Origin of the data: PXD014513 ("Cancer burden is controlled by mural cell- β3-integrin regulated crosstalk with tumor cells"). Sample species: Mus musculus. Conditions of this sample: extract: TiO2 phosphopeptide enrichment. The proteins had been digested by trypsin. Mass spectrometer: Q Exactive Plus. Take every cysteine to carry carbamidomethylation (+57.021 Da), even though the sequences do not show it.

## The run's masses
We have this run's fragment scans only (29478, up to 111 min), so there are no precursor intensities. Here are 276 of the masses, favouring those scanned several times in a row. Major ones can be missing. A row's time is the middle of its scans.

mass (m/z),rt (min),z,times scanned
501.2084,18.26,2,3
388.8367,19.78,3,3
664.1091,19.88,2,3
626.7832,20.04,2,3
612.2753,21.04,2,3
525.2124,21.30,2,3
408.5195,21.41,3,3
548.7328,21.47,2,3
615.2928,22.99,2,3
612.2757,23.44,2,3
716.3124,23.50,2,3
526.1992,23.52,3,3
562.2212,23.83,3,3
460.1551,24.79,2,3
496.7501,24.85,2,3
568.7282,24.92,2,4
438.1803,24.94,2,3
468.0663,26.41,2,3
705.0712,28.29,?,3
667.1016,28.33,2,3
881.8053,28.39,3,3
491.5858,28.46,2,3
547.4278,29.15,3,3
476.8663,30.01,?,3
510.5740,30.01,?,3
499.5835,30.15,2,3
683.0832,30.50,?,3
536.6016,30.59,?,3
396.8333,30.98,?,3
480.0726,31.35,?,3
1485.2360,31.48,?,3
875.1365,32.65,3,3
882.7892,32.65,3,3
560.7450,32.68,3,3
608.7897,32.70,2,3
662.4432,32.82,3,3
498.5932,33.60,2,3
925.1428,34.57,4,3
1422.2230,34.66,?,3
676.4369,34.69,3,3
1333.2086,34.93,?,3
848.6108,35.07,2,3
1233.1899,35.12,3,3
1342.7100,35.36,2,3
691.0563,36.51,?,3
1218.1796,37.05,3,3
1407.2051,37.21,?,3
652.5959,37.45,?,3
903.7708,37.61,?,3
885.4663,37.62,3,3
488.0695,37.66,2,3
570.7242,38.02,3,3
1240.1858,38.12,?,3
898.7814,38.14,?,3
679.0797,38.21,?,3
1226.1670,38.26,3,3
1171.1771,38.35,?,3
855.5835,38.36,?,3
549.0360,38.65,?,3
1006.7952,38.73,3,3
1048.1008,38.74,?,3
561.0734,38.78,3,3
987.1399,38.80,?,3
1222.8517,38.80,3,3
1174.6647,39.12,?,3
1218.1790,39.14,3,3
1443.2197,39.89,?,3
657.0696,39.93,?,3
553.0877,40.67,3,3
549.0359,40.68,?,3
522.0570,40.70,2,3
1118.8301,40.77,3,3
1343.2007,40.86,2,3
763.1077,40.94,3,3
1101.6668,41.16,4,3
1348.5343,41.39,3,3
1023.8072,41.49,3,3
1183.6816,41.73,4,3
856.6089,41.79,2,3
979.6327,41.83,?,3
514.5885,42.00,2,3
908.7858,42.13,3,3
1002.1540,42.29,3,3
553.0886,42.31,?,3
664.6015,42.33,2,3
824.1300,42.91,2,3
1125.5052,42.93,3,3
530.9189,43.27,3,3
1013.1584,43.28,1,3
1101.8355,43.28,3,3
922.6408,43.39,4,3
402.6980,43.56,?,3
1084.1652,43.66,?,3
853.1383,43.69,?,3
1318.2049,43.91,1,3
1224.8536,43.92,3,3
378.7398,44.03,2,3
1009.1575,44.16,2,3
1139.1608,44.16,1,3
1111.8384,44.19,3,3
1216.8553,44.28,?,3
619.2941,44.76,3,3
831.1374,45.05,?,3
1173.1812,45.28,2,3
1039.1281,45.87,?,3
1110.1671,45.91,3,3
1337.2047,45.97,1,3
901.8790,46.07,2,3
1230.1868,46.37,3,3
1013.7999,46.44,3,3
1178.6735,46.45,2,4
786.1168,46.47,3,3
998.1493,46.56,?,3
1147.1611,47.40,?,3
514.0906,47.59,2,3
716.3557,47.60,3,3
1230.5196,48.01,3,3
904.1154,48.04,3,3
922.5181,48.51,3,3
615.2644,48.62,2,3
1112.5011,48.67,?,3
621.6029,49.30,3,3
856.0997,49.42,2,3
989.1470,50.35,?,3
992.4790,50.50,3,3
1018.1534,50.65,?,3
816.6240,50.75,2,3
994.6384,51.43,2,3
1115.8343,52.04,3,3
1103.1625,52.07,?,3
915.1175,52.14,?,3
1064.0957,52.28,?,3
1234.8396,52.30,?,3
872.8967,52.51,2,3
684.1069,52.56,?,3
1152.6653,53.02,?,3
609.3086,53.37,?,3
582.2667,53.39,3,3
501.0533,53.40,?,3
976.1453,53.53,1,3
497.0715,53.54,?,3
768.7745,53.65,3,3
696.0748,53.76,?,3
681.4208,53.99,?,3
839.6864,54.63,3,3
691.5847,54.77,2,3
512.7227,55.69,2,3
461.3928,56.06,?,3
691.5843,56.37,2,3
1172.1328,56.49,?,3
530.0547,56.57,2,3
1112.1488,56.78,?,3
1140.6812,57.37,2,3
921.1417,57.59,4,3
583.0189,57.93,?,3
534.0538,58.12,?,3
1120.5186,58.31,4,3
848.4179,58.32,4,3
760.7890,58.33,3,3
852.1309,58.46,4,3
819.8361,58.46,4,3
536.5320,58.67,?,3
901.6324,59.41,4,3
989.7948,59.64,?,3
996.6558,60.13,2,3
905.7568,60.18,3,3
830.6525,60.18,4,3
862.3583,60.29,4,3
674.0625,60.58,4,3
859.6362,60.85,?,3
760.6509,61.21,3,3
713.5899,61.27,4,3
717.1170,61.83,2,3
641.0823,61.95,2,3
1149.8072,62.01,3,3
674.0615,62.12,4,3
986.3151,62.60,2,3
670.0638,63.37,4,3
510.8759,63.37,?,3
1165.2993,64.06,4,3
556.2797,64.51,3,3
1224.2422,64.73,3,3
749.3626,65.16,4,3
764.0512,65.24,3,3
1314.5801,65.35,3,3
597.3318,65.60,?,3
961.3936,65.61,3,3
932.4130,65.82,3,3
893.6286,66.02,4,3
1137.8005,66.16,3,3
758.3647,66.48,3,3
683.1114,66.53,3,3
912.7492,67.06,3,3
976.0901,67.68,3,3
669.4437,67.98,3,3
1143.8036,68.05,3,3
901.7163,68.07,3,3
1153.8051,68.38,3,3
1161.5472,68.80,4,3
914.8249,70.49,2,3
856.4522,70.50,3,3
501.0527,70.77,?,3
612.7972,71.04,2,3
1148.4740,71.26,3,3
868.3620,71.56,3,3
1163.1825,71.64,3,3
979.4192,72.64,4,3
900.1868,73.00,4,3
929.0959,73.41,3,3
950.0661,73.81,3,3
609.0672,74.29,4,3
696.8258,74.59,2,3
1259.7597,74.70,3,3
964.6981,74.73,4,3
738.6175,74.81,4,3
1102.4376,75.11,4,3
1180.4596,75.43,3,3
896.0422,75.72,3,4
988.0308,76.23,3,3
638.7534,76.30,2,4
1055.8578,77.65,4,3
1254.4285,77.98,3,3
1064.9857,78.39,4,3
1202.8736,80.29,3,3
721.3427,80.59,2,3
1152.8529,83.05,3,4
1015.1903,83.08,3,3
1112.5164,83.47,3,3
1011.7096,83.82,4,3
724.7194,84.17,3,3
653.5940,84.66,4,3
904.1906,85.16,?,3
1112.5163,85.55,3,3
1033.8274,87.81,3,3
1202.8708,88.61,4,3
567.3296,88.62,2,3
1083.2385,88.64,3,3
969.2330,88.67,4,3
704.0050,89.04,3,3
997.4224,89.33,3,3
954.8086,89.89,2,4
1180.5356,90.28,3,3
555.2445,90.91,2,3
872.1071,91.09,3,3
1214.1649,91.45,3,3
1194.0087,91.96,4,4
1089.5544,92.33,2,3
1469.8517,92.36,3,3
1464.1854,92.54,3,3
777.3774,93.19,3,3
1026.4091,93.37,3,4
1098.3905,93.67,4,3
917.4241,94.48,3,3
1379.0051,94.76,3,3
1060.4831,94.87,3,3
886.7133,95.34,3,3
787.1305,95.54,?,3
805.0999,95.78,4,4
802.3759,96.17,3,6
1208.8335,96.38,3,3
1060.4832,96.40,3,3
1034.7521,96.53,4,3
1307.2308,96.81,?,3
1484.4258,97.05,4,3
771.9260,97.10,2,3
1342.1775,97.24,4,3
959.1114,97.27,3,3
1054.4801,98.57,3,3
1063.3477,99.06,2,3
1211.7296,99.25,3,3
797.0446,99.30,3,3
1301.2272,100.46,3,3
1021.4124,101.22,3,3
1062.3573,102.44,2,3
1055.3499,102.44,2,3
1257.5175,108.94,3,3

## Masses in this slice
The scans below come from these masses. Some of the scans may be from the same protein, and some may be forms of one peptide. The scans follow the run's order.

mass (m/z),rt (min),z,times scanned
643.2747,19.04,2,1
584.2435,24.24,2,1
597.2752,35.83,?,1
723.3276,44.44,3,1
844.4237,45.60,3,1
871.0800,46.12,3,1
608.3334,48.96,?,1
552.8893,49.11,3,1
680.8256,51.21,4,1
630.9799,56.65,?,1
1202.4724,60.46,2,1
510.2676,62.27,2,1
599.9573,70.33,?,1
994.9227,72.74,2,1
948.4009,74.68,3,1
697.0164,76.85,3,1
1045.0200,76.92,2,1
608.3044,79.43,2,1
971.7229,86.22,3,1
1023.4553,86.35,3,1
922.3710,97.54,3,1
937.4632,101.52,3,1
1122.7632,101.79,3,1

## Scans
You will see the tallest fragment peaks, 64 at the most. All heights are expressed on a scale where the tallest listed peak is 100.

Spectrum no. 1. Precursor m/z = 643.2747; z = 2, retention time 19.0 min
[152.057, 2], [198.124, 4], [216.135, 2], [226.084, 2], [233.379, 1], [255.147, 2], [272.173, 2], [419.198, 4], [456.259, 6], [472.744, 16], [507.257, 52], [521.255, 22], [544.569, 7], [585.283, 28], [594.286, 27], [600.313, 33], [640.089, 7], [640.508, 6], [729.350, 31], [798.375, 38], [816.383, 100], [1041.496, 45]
Candidate sequences: {"SSS[Phospho]KSEGSPSPR": "70%", "S[Phospho]SSKSEGSPSPR": "15%", "SS[Phospho]SKSEGSPSPR": "10%"}
The fragments leave the site open.
From: Mitogen-activated protein kinase kinase kinase kinase 4 (Map4k4, P97820)
Labelled peaks under the best match:
272.17: y2
456.26: y4
600.31: y6
729.35: y7
816.38: y8
472.74: y9++
255.15: y2-NH3
798.38: y8-H2O
507.26: y10-H3PO4++
594.29: precursor-H3PO4++
198.12: internal KS-H2O
216.14: internal KS

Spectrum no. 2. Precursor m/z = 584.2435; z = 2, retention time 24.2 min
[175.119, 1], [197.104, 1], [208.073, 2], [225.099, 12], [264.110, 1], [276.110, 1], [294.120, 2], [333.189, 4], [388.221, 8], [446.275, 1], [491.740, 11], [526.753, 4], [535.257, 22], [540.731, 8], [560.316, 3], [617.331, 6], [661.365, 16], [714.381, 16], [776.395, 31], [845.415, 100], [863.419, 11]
Candidate sequences: {"SHS[Phospho]DTNIASR": "99%"}
From: Run domain Beclin-1-interacting and cysteine-rich domain-containing protein (Rubcn, Q80U62)
Labelled peaks:
175.12: y1
333.19: y3
446.28: y4
560.32: y5
661.37: y6
776.40: y7
540.73: y9++
225.10: b2
845.42: y8-H3PO4
491.74: y9-H3PO4++
294.12: b3-H3PO4
197.10: a2
535.26: precursor-H3PO4++

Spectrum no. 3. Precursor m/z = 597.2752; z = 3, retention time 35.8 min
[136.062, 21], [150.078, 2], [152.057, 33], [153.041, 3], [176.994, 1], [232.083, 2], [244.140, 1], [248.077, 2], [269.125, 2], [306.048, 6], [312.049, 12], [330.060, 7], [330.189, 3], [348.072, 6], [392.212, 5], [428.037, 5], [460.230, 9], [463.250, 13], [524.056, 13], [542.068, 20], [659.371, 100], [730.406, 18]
Candidate sequences: {"RSS[Phospho]FSEGQTAPVASGTK": "70%", "RSSFS[Phospho]EGQTAPVASGTK": "10%", "RS[Phospho]SFSEGQTAPVASGTK": "10%"}
The fragments leave the site open.
From: Run domain Beclin-1-interacting and cysteine-rich domain-containing protein (Rubcn, Q80U62)
Labelled peaks under the best match:
392.21: y4
463.25: y5
659.37: y7
330.19: y7++
730.41: y8
244.14: b2
460.23: b4-H3PO4

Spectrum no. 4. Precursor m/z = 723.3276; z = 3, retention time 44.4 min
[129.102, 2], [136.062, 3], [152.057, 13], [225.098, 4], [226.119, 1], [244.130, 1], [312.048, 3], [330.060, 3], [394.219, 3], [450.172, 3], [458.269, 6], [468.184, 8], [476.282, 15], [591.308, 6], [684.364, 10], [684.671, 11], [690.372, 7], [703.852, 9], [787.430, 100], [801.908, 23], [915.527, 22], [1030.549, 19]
Candidate sequences: {"HSSSS[Phospho]PVSGTMDKPVDLSTR": "60%", "HSS[Phospho]SSPVSGTMDKPVDLSTR": "15%", "HSSS[Phospho]SPVSGTMDKPVDLSTR": "10%"}
The fragments leave the site open.
From: E3 SUMO-protein ligase RanBP2 (Ranbp2, Q9ERU9)
Labelled peaks under the best match:
476.28: y4
591.31: y5
690.37: y6
787.43: y7
394.22: y7++
915.53: y8
458.27: y8++
1030.55: y9
703.85: y13++
801.91: y15++
225.10: b2
468.18: b5-H3PO4
244.13: internal DK

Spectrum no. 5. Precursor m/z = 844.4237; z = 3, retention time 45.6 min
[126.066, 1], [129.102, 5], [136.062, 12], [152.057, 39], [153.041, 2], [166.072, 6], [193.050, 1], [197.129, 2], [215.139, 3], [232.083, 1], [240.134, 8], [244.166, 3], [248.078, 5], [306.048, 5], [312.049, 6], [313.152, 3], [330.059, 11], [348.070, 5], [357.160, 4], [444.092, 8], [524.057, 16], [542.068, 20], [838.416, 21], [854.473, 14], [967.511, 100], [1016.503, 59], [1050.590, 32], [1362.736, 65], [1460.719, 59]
Candidate sequences: {"ELEKPMQSKPQSPVIQATAGS[Phospho]PK": "70%", "ELEKPMQSKPQSPVIQAT[Phospho]AGSPK": "15%"}
The fragments leave the site open.
From: Brefeldin A-inhibited guanine nucleotide-exchange protein 2 (Arfgef2, A2A5R2)
Labelled peaks under the best match:
244.17: y2
1460.72: y14
838.42: y16++
1016.50: y19++
129.10: y1-H2O
854.47: y9-H3PO4
1050.59: y11-H3PO4
1362.74: y14-H3PO4
967.51: y19-H3PO4++
215.14: a2
197.13: internal PV
313.15: internal PQS
357.16: internal PMQ

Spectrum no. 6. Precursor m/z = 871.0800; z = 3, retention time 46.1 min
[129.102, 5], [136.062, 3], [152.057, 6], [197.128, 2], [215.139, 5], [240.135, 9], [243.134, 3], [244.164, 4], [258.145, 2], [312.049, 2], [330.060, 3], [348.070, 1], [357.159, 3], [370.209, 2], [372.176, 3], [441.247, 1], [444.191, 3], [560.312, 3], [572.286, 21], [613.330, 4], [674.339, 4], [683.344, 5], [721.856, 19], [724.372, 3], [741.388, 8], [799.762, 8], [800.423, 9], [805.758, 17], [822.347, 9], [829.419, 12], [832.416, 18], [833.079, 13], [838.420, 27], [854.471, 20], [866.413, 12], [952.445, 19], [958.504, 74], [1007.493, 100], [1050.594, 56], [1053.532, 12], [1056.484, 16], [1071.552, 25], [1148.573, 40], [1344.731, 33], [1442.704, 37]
Candidate sequences: {"ELEKPMQSKPQS[Phospho]PVIQATAGS[Phospho]PK": "95%"}
From: Brefeldin A-inhibited guanine nucleotide-exchange protein 2 (Arfgef2, A2A5R2)
Labelled peaks:
244.16: y2
952.45: y9
1148.57: y11
1056.48: y19++
243.13: b2
372.18: b3
1071.55: b9
129.10: y1-H2O
370.21: y4-H3PO4
441.25: y5-H3PO4
613.33: y7-H3PO4
741.39: y8-H3PO4
822.35: y8-NH3
854.47: y9-H3PO4
1050.59: y11-H3PO4
1442.70: y14-H3PO4
721.86: y14-H3PO4++
829.42: y16-H3PO4++
1007.49: y19-H3PO4++
1053.53: b9-H2O
683.34: b12-H3PO4++
215.14: a2
838.42: precursor-H3PO4+++
197.13: internal PV
240.14: internal EK-H2O
258.15: internal EK
357.16: internal PMQ
444.19: internal PMQS
572.29: internal PMQSK

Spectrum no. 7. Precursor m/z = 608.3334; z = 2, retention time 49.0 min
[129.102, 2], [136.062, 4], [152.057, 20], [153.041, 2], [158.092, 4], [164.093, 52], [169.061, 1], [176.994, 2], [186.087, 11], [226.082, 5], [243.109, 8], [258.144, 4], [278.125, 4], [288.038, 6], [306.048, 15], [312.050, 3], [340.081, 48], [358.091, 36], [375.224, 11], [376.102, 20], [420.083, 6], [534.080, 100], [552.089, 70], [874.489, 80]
Candidate sequences: {"NAGVEGSLIVEK": "80%"}
From: 60 kDa heat shock protein, mitochondrial (Hspd1, P63038), if the peptide is right
Labelled peaks:
375.22: y3
874.49: y8
186.09: b2
243.11: b3
129.10: y1-H2O
258.14: y2-H2O
169.06: b2-NH3
226.08: b3-NH3
158.09: a2

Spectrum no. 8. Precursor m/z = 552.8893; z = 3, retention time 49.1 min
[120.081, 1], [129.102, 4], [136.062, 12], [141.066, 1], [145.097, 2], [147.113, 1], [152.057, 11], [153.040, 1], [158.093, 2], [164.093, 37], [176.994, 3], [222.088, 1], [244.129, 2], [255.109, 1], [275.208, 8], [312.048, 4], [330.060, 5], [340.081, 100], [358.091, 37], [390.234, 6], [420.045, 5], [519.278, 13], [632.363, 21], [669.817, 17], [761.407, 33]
Candidate sequences: {"NAS[Phospho]TS[Phospho]FQELEDKK": "60%", "NAS[Phospho]T[Phospho]SFQELEDKK": "25%", "NAST[Phospho]S[Phospho]FQELEDKK": "10%"}
The fragments leave the site open.
From: DnaJ homolog subfamily C member 2 (Dnajc2, P54103)
Labelled peaks under the best match:
147.11: y1
275.21: y2
390.23: y3
519.28: y4
632.36: y5
761.41: y6
129.10: y1-H2O
255.11: b3-H3PO4
158.09: a2
120.08: imm F

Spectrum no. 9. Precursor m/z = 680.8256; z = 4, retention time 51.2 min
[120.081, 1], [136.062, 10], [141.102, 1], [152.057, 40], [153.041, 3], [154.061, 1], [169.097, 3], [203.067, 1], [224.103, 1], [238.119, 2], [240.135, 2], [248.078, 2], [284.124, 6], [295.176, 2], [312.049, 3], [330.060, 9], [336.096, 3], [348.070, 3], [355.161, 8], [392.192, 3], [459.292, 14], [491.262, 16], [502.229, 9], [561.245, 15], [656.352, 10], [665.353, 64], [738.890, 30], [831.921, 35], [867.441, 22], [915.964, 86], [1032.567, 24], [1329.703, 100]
Candidate sequences: {"DSVPAS[Phospho]PGVPAADFPAETEQSKPSKK": "85%"}
From: DNA topoisomerase 2-alpha (Top2a, Q01320)
Labelled peaks:
459.29: y4
1032.57: y9
1329.70: y12
665.35: y12++
738.89: y13++
831.92: y15++
867.44: y16++
915.96: y17++
203.07: b2
656.35: y12-H2O++
284.12: b3-H2O
141.10: internal PA-CO
169.10: internal PA
240.14: internal PAA
336.10: internal PAS[Phospho]
355.16: internal PAAD
502.23: internal PAADF
120.08: imm F

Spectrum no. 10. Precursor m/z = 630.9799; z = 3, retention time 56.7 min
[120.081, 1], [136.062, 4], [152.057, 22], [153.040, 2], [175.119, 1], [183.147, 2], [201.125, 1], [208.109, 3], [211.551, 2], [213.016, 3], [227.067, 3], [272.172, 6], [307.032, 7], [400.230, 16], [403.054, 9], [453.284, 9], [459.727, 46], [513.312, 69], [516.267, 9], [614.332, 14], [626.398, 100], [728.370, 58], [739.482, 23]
Candidate sequences: {"RAELSGNCS[Phospho]PLLIQPR": "99%"}
From: Rho GTPase-activating protein 39 (Arhgap39, P59281)
Labelled peaks:
175.12: y1
272.17: y2
400.23: y3
513.31: y4
626.40: y5
739.48: y6
614.33: b6
728.37: b7
453.28: y8-H3PO4++
201.13: internal LS

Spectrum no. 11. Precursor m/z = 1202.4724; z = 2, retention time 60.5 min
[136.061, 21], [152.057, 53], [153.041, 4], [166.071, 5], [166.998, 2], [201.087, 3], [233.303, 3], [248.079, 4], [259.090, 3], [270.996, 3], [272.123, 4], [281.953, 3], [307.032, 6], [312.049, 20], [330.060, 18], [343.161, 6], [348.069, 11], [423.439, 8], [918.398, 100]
Candidate sequences: {"AEAAEEDETVEVDVS[Phospho]DEEMAR": "60%"}
From: M-phase phosphoprotein 6 (Mphosph6, Q9D1Q1), if the peptide is right
Labelled peaks:
201.09: b2
272.12: b3
343.16: b4
918.40: y8-H3PO4
259.09: internal EE

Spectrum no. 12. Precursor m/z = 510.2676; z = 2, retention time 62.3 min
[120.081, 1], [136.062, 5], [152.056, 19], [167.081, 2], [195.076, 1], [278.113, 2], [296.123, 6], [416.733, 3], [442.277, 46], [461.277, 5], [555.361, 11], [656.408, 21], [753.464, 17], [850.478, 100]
Candidate sequences: {"VS[Phospho]PTLPGLR": "99%"}
From: A kinase anchor protein 11 (Akap11, E9Q777)
Labelled peaks:
442.28: y4
555.36: y5
656.41: y6
753.46: y7
461.28: precursor-H3PO4++

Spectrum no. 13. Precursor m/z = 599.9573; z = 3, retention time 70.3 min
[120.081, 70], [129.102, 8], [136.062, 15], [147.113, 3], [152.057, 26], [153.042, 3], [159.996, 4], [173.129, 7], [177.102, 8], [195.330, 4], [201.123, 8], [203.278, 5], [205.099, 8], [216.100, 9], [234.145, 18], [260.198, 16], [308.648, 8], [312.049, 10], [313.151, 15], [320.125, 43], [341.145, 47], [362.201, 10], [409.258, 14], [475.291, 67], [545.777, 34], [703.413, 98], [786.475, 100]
Candidate sequences: {"FGDFLQHS[Phospho]PTILQSK": "99%"}
From: Kinesin-like protein KIF20B (Kif20b, Q80WE4)
Labelled peaks:
147.11: y1
234.15: y2
362.20: y3
475.29: y4
786.48: y7
545.78: y9++
205.10: b2
320.13: b3
129.10: y1-H2O
177.10: a2
216.10: internal QS
120.08: imm F

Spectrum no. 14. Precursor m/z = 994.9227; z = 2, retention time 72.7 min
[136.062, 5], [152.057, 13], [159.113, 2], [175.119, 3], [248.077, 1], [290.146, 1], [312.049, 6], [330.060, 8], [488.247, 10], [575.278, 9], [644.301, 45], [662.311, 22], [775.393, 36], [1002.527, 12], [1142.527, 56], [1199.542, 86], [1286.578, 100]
Candidate sequences: {"S[Phospho]TSFSLSGPSWQPQEDR": "35%", "STSFS[Phospho]LSGPSWQPQEDR": "20%", "STS[Phospho]FSLSGPSWQPQEDR": "20%", "ST[Phospho]SFSLSGPSWQPQEDR": "10%"}
The fragments leave the site open.
From: Run domain Beclin-1-interacting and cysteine-rich domain-containing protein (Rubcn, Q80U62)
Labelled peaks under the best match:
175.12: y1
290.15: y2
644.30: y5
1142.53: y9
1199.54: y10
1286.58: y11

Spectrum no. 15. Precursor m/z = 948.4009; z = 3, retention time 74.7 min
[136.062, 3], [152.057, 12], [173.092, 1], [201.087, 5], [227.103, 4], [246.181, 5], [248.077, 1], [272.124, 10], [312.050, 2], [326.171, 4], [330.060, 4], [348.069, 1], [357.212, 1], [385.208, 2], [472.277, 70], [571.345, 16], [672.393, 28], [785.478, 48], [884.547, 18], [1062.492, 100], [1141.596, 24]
Candidate sequences: {"AEALS[Phospho]SLHGDDQDS[Phospho]EDEVLTVPEVK": "35%", "AEALSS[Phospho]LHGDDQDS[Phospho]EDEVLTVPEVK": "30%", "AEALS[Phospho]S[Phospho]LHGDDQDSEDEVLTVPEVK": "25%"}
The fragments leave the site open.
From: Cation-independent mannose-6-phosphate receptor (Igf2r, Q07113)
Labelled peaks under the best match:
246.18: y2
472.28: y4
571.35: y5
672.39: y6
785.48: y7
884.55: y8
201.09: b2
272.12: b3
385.21: b4
357.21: y3-H2O
173.09: a2
227.10: internal PE
326.17: internal VPE

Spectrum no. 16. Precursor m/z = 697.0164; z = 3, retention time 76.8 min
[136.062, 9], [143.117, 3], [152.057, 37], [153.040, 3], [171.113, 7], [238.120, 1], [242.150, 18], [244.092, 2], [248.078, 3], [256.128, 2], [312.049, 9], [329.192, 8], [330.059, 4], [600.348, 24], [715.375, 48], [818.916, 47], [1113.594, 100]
Candidate sequences: {"GLALPASAQS[Phospho]PSTLDSALGPR": "70%", "GLALPAS[Phospho]AQSPSTLDSALGPR": "15%"}
The fragments leave the site open.
From: Centrosomal protein of 131 kDa (Cep131, Q62036)
Labelled peaks under the best match:
329.19: y3
600.35: y6
715.38: y7
1113.59: y11
171.11: b2
242.15: b3
818.92: y17-H3PO4++
143.12: a2
238.12: internal PAS-H2O
256.13: internal PAS

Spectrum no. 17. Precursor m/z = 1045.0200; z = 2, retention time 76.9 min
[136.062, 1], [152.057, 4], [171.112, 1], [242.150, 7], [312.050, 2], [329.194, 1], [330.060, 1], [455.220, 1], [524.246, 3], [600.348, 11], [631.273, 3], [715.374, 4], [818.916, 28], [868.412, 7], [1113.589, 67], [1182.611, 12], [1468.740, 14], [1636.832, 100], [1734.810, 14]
Candidate sequences: {"GLALPASAQS[Phospho]PSTLDSALGPR": "85%"}
From: Centrosomal protein of 131 kDa (Cep131, Q62036)
Labelled peaks:
329.19: y3
600.35: y6
715.37: y7
1113.59: y11
1734.81: y17
171.11: b2
242.15: b3
1182.61: y12-H3PO4
1468.74: y15-H3PO4
1636.83: y17-H3PO4
818.92: y17-H3PO4++

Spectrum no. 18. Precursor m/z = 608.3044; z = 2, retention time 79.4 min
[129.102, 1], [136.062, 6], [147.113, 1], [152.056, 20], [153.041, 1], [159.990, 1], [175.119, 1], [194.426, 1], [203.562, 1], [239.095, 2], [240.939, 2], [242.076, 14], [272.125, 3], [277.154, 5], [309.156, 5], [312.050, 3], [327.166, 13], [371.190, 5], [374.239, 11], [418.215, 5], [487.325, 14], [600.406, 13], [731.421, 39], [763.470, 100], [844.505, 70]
Candidate sequences: {"S[Phospho]DGIYIINLK": "99%"}
From: Small ribosomal subunit protein uS2 (Rpsa, P14206)
Labelled peaks:
147.11: y1
374.24: y3
487.33: y4
600.41: y5
763.47: y6
129.10: y1-H2O
242.08: b3-H3PO4
277.15: internal IY

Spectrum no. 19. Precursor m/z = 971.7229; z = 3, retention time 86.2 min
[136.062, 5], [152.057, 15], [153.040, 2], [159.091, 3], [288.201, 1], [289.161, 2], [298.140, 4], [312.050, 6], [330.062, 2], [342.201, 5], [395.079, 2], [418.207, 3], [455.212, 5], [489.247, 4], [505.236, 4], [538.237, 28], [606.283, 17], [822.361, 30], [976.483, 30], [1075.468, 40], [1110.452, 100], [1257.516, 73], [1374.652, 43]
Candidate sequences: {"TSAFS[Phospho]PPGSCTPAEWFCQTDTSENR": "50%", "TS[Phospho]AFSPPGSCTPAEWFCQTDTSENR": "15%", "TSAFSPPGSCT[Phospho]PAEWFCQTDTSENR": "10%", "T[Phospho]SAFSPPGSCTPAEWFCQTDTSENR": "5%"}
The fragments leave the site open.
From: A kinase anchor protein 11 (Akap11, E9Q777)
Labelled peaks under the best match:
289.16: y2
418.21: y3
505.24: y4
606.28: y5
822.36: y7
1110.45: y9
1257.52: y10
1075.47: b11-H3PO4
298.14: internal PAE
159.09: imm W

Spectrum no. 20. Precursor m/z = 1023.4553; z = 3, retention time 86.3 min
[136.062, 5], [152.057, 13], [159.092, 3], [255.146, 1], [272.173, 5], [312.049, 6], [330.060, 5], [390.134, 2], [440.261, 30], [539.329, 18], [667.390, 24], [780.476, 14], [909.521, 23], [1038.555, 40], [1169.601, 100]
Candidate sequences: {"VS[Phospho]KEEETDENETEWLMEEIQVPAPR": "45%", "VSKEEETDENET[Phospho]EWLMEEIQVPAPR": "20%", "VSKEEET[Phospho]DENETEWLMEEIQVPAPR": "20%"}
The fragments leave the site open.
From: Cation-independent mannose-6-phosphate receptor (Igf2r, Q07113)
Labelled peaks under the best match:
272.17: y2
440.26: y4
539.33: y5
667.39: y6
780.48: y7
909.52: y8
1038.56: y9
1169.60: y10
255.15: y2-NH3
390.13: internal MEE
159.09: imm W

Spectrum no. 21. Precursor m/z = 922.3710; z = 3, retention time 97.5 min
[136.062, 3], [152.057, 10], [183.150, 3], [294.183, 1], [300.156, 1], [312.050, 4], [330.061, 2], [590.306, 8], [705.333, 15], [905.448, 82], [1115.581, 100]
Candidate sequences: {"ILDEDS[Phospho]WS[Phospho]DGDQEPITVDQTWR": "60%"}
From: KAT8 regulatory NSL complex subunit 2 (Kansl2, Q8BQR4), if the peptide is right
Labelled peaks:
590.31: y4
705.33: y5
905.45: y7
1115.58: y9

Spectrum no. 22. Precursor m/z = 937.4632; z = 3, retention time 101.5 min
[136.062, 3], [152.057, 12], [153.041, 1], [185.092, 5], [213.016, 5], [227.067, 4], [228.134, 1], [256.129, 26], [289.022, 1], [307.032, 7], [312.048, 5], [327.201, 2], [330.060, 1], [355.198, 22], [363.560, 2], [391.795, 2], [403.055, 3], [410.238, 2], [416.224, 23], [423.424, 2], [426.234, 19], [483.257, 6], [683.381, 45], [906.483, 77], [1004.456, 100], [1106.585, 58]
Candidate sequences: {"[Acetyl]-AAAVAGPLAAGGEEAAASVSLPGS[Phospho]PGLPGSR": "90%"}
From: Leucine-rich repeat and calponin homology domain-containing protein 4 (Lrch4, Q921G6)
Labelled peaks:
416.22: y4
683.38: y7
1004.46: y10
185.09: b2
256.13: b3
355.20: b4
426.23: b5
483.26: b6
906.48: y10-H3PO4
1106.59: y12-H3PO4
228.13: a3
327.20: a4
410.24: internal PLAAG

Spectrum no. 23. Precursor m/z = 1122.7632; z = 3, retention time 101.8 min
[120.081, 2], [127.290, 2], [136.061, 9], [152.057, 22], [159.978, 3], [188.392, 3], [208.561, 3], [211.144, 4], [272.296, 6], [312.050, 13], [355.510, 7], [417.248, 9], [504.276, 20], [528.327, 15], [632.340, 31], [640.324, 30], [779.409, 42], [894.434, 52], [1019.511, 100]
Candidate sequences: {"LPPTFFCGVCS[Phospho]DT[Phospho]DEDNGNGEDFQSELR": "40%", "LPPT[Phospho]FFCGVCS[Phospho]DTDEDNGNGEDFQSELR": "35%", "LPPT[Phospho]FFCGVCSDT[Phospho]DEDNGNGEDFQSELR": "15%"}
The fragments leave the site open.
From: E3 SUMO-protein ligase RanBP2 (Ranbp2, Q9ERU9)
Labelled peaks under the best match:
417.25: y3
504.28: y4
632.34: y5
779.41: y6
894.43: y7
211.14: b2
1019.51: b9
120.08: imm F

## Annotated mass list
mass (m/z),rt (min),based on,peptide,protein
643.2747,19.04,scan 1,SSS[Phospho]KSEGSPSPR (site uncertain),Map4k4
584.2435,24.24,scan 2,SHS[Phospho]DTNIASR,Rubcn
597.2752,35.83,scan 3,RSS[Phospho]FSEGQTAPVASGTK (site uncertain),Rubcn
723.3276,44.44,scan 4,HSSSS[Phospho]PVSGTMDKPVDLSTR (site uncertain),Ranbp2
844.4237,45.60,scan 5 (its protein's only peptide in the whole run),ELEKPMQSKPQSPVIQATAGS[Phospho]PK (site uncertain),Arfgef2 (rests on one peptide)
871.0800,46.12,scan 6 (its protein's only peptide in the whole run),ELEKPMQSKPQS[Phospho]PVIQATAGS[Phospho]PK,Arfgef2 (rests on one peptide)
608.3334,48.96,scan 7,NAGVEGSLIVEK (uncertain),"Hspd1, if the peptide is right"
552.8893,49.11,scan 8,NAS[Phospho]TS[Phospho]FQELEDKK (site uncertain),Dnajc2
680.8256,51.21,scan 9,DSVPAS[Phospho]PGVPAADFPAETEQSKPSKK,Top2a
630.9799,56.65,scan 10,RAELSGNCS[Phospho]PLLIQPR,Arhgap39
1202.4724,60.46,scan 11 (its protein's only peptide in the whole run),AEAAEEDETVEVDVS[Phospho]DEEMAR (uncertain),"Mphosph6, if the peptide is right (rests on one peptide)"
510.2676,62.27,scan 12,VS[Phospho]PTLPGLR,Akap11
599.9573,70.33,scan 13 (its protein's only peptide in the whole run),FGDFLQHS[Phospho]PTILQSK,Kif20b (rests on one peptide)
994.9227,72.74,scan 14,S[Phospho]TSFSLSGPSWQPQEDR (site uncertain),Rubcn
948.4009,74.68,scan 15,AEALS[Phospho]SLHGDDQDS[Phospho]EDEVLTVPEVK (site uncertain),Igf2r
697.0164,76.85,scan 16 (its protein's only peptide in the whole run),GLALPASAQS[Phospho]PSTLDSALGPR (site uncertain),Cep131 (rests on one peptide)
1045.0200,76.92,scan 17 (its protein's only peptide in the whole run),GLALPASAQS[Phospho]PSTLDSALGPR,Cep131 (rests on one peptide)
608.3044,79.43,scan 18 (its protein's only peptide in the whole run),S[Phospho]DGIYIINLK,Rpsa (rests on one peptide)
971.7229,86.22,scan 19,TSAFS[Phospho]PPGSCTPAEWFCQTDTSENR (site uncertain),Akap11
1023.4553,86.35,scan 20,VS[Phospho]KEEETDENETEWLMEEIQVPAPR (site uncertain),Igf2r
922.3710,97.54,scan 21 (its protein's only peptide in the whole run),ILDEDS[Phospho]WS[Phospho]DGDQEPITVDQTWR (uncertain),"Kansl2, if the peptide is right (rests on one peptide)"
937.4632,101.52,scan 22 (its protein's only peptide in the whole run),[Acetyl]-AAAVAGPLAAGGEEAAASVSLPGS[Phospho]PGLPGSR,Lrch4 (rests on one peptide)
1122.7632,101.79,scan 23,LPPTFFCGVCS[Phospho]DT[Phospho]DEDNGNGEDFQSELR (site uncertain),Ranbp2

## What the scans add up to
- Scans 2, 3 and 14: 3 peptides of Run domain Beclin-1-interacting and cysteine-rich domain-containing protein (Rubcn, Q80U62). These scans cover residues 248-264, 388-404 and 410-419 of its 956 residues.
- Scans 4 and 23: 2 peptides of E3 SUMO-protein ligase RanBP2 (Ranbp2, Q9ERU9). These scans cover residues 2566-2593 and 2637-2656 of its 3053 residues.
- Scans 12 and 19: 2 peptides of A kinase anchor protein 11 (Akap11, E9Q777). These scans cover residues 132-140 and 452-476 of its 1894 residues.
- Scans 15 and 20: 2 peptides of Cation-independent mannose-6-phosphate receptor (Igf2r, Q07113). These scans cover residues 2346-2370 and 2388-2412 of its 2483 residues.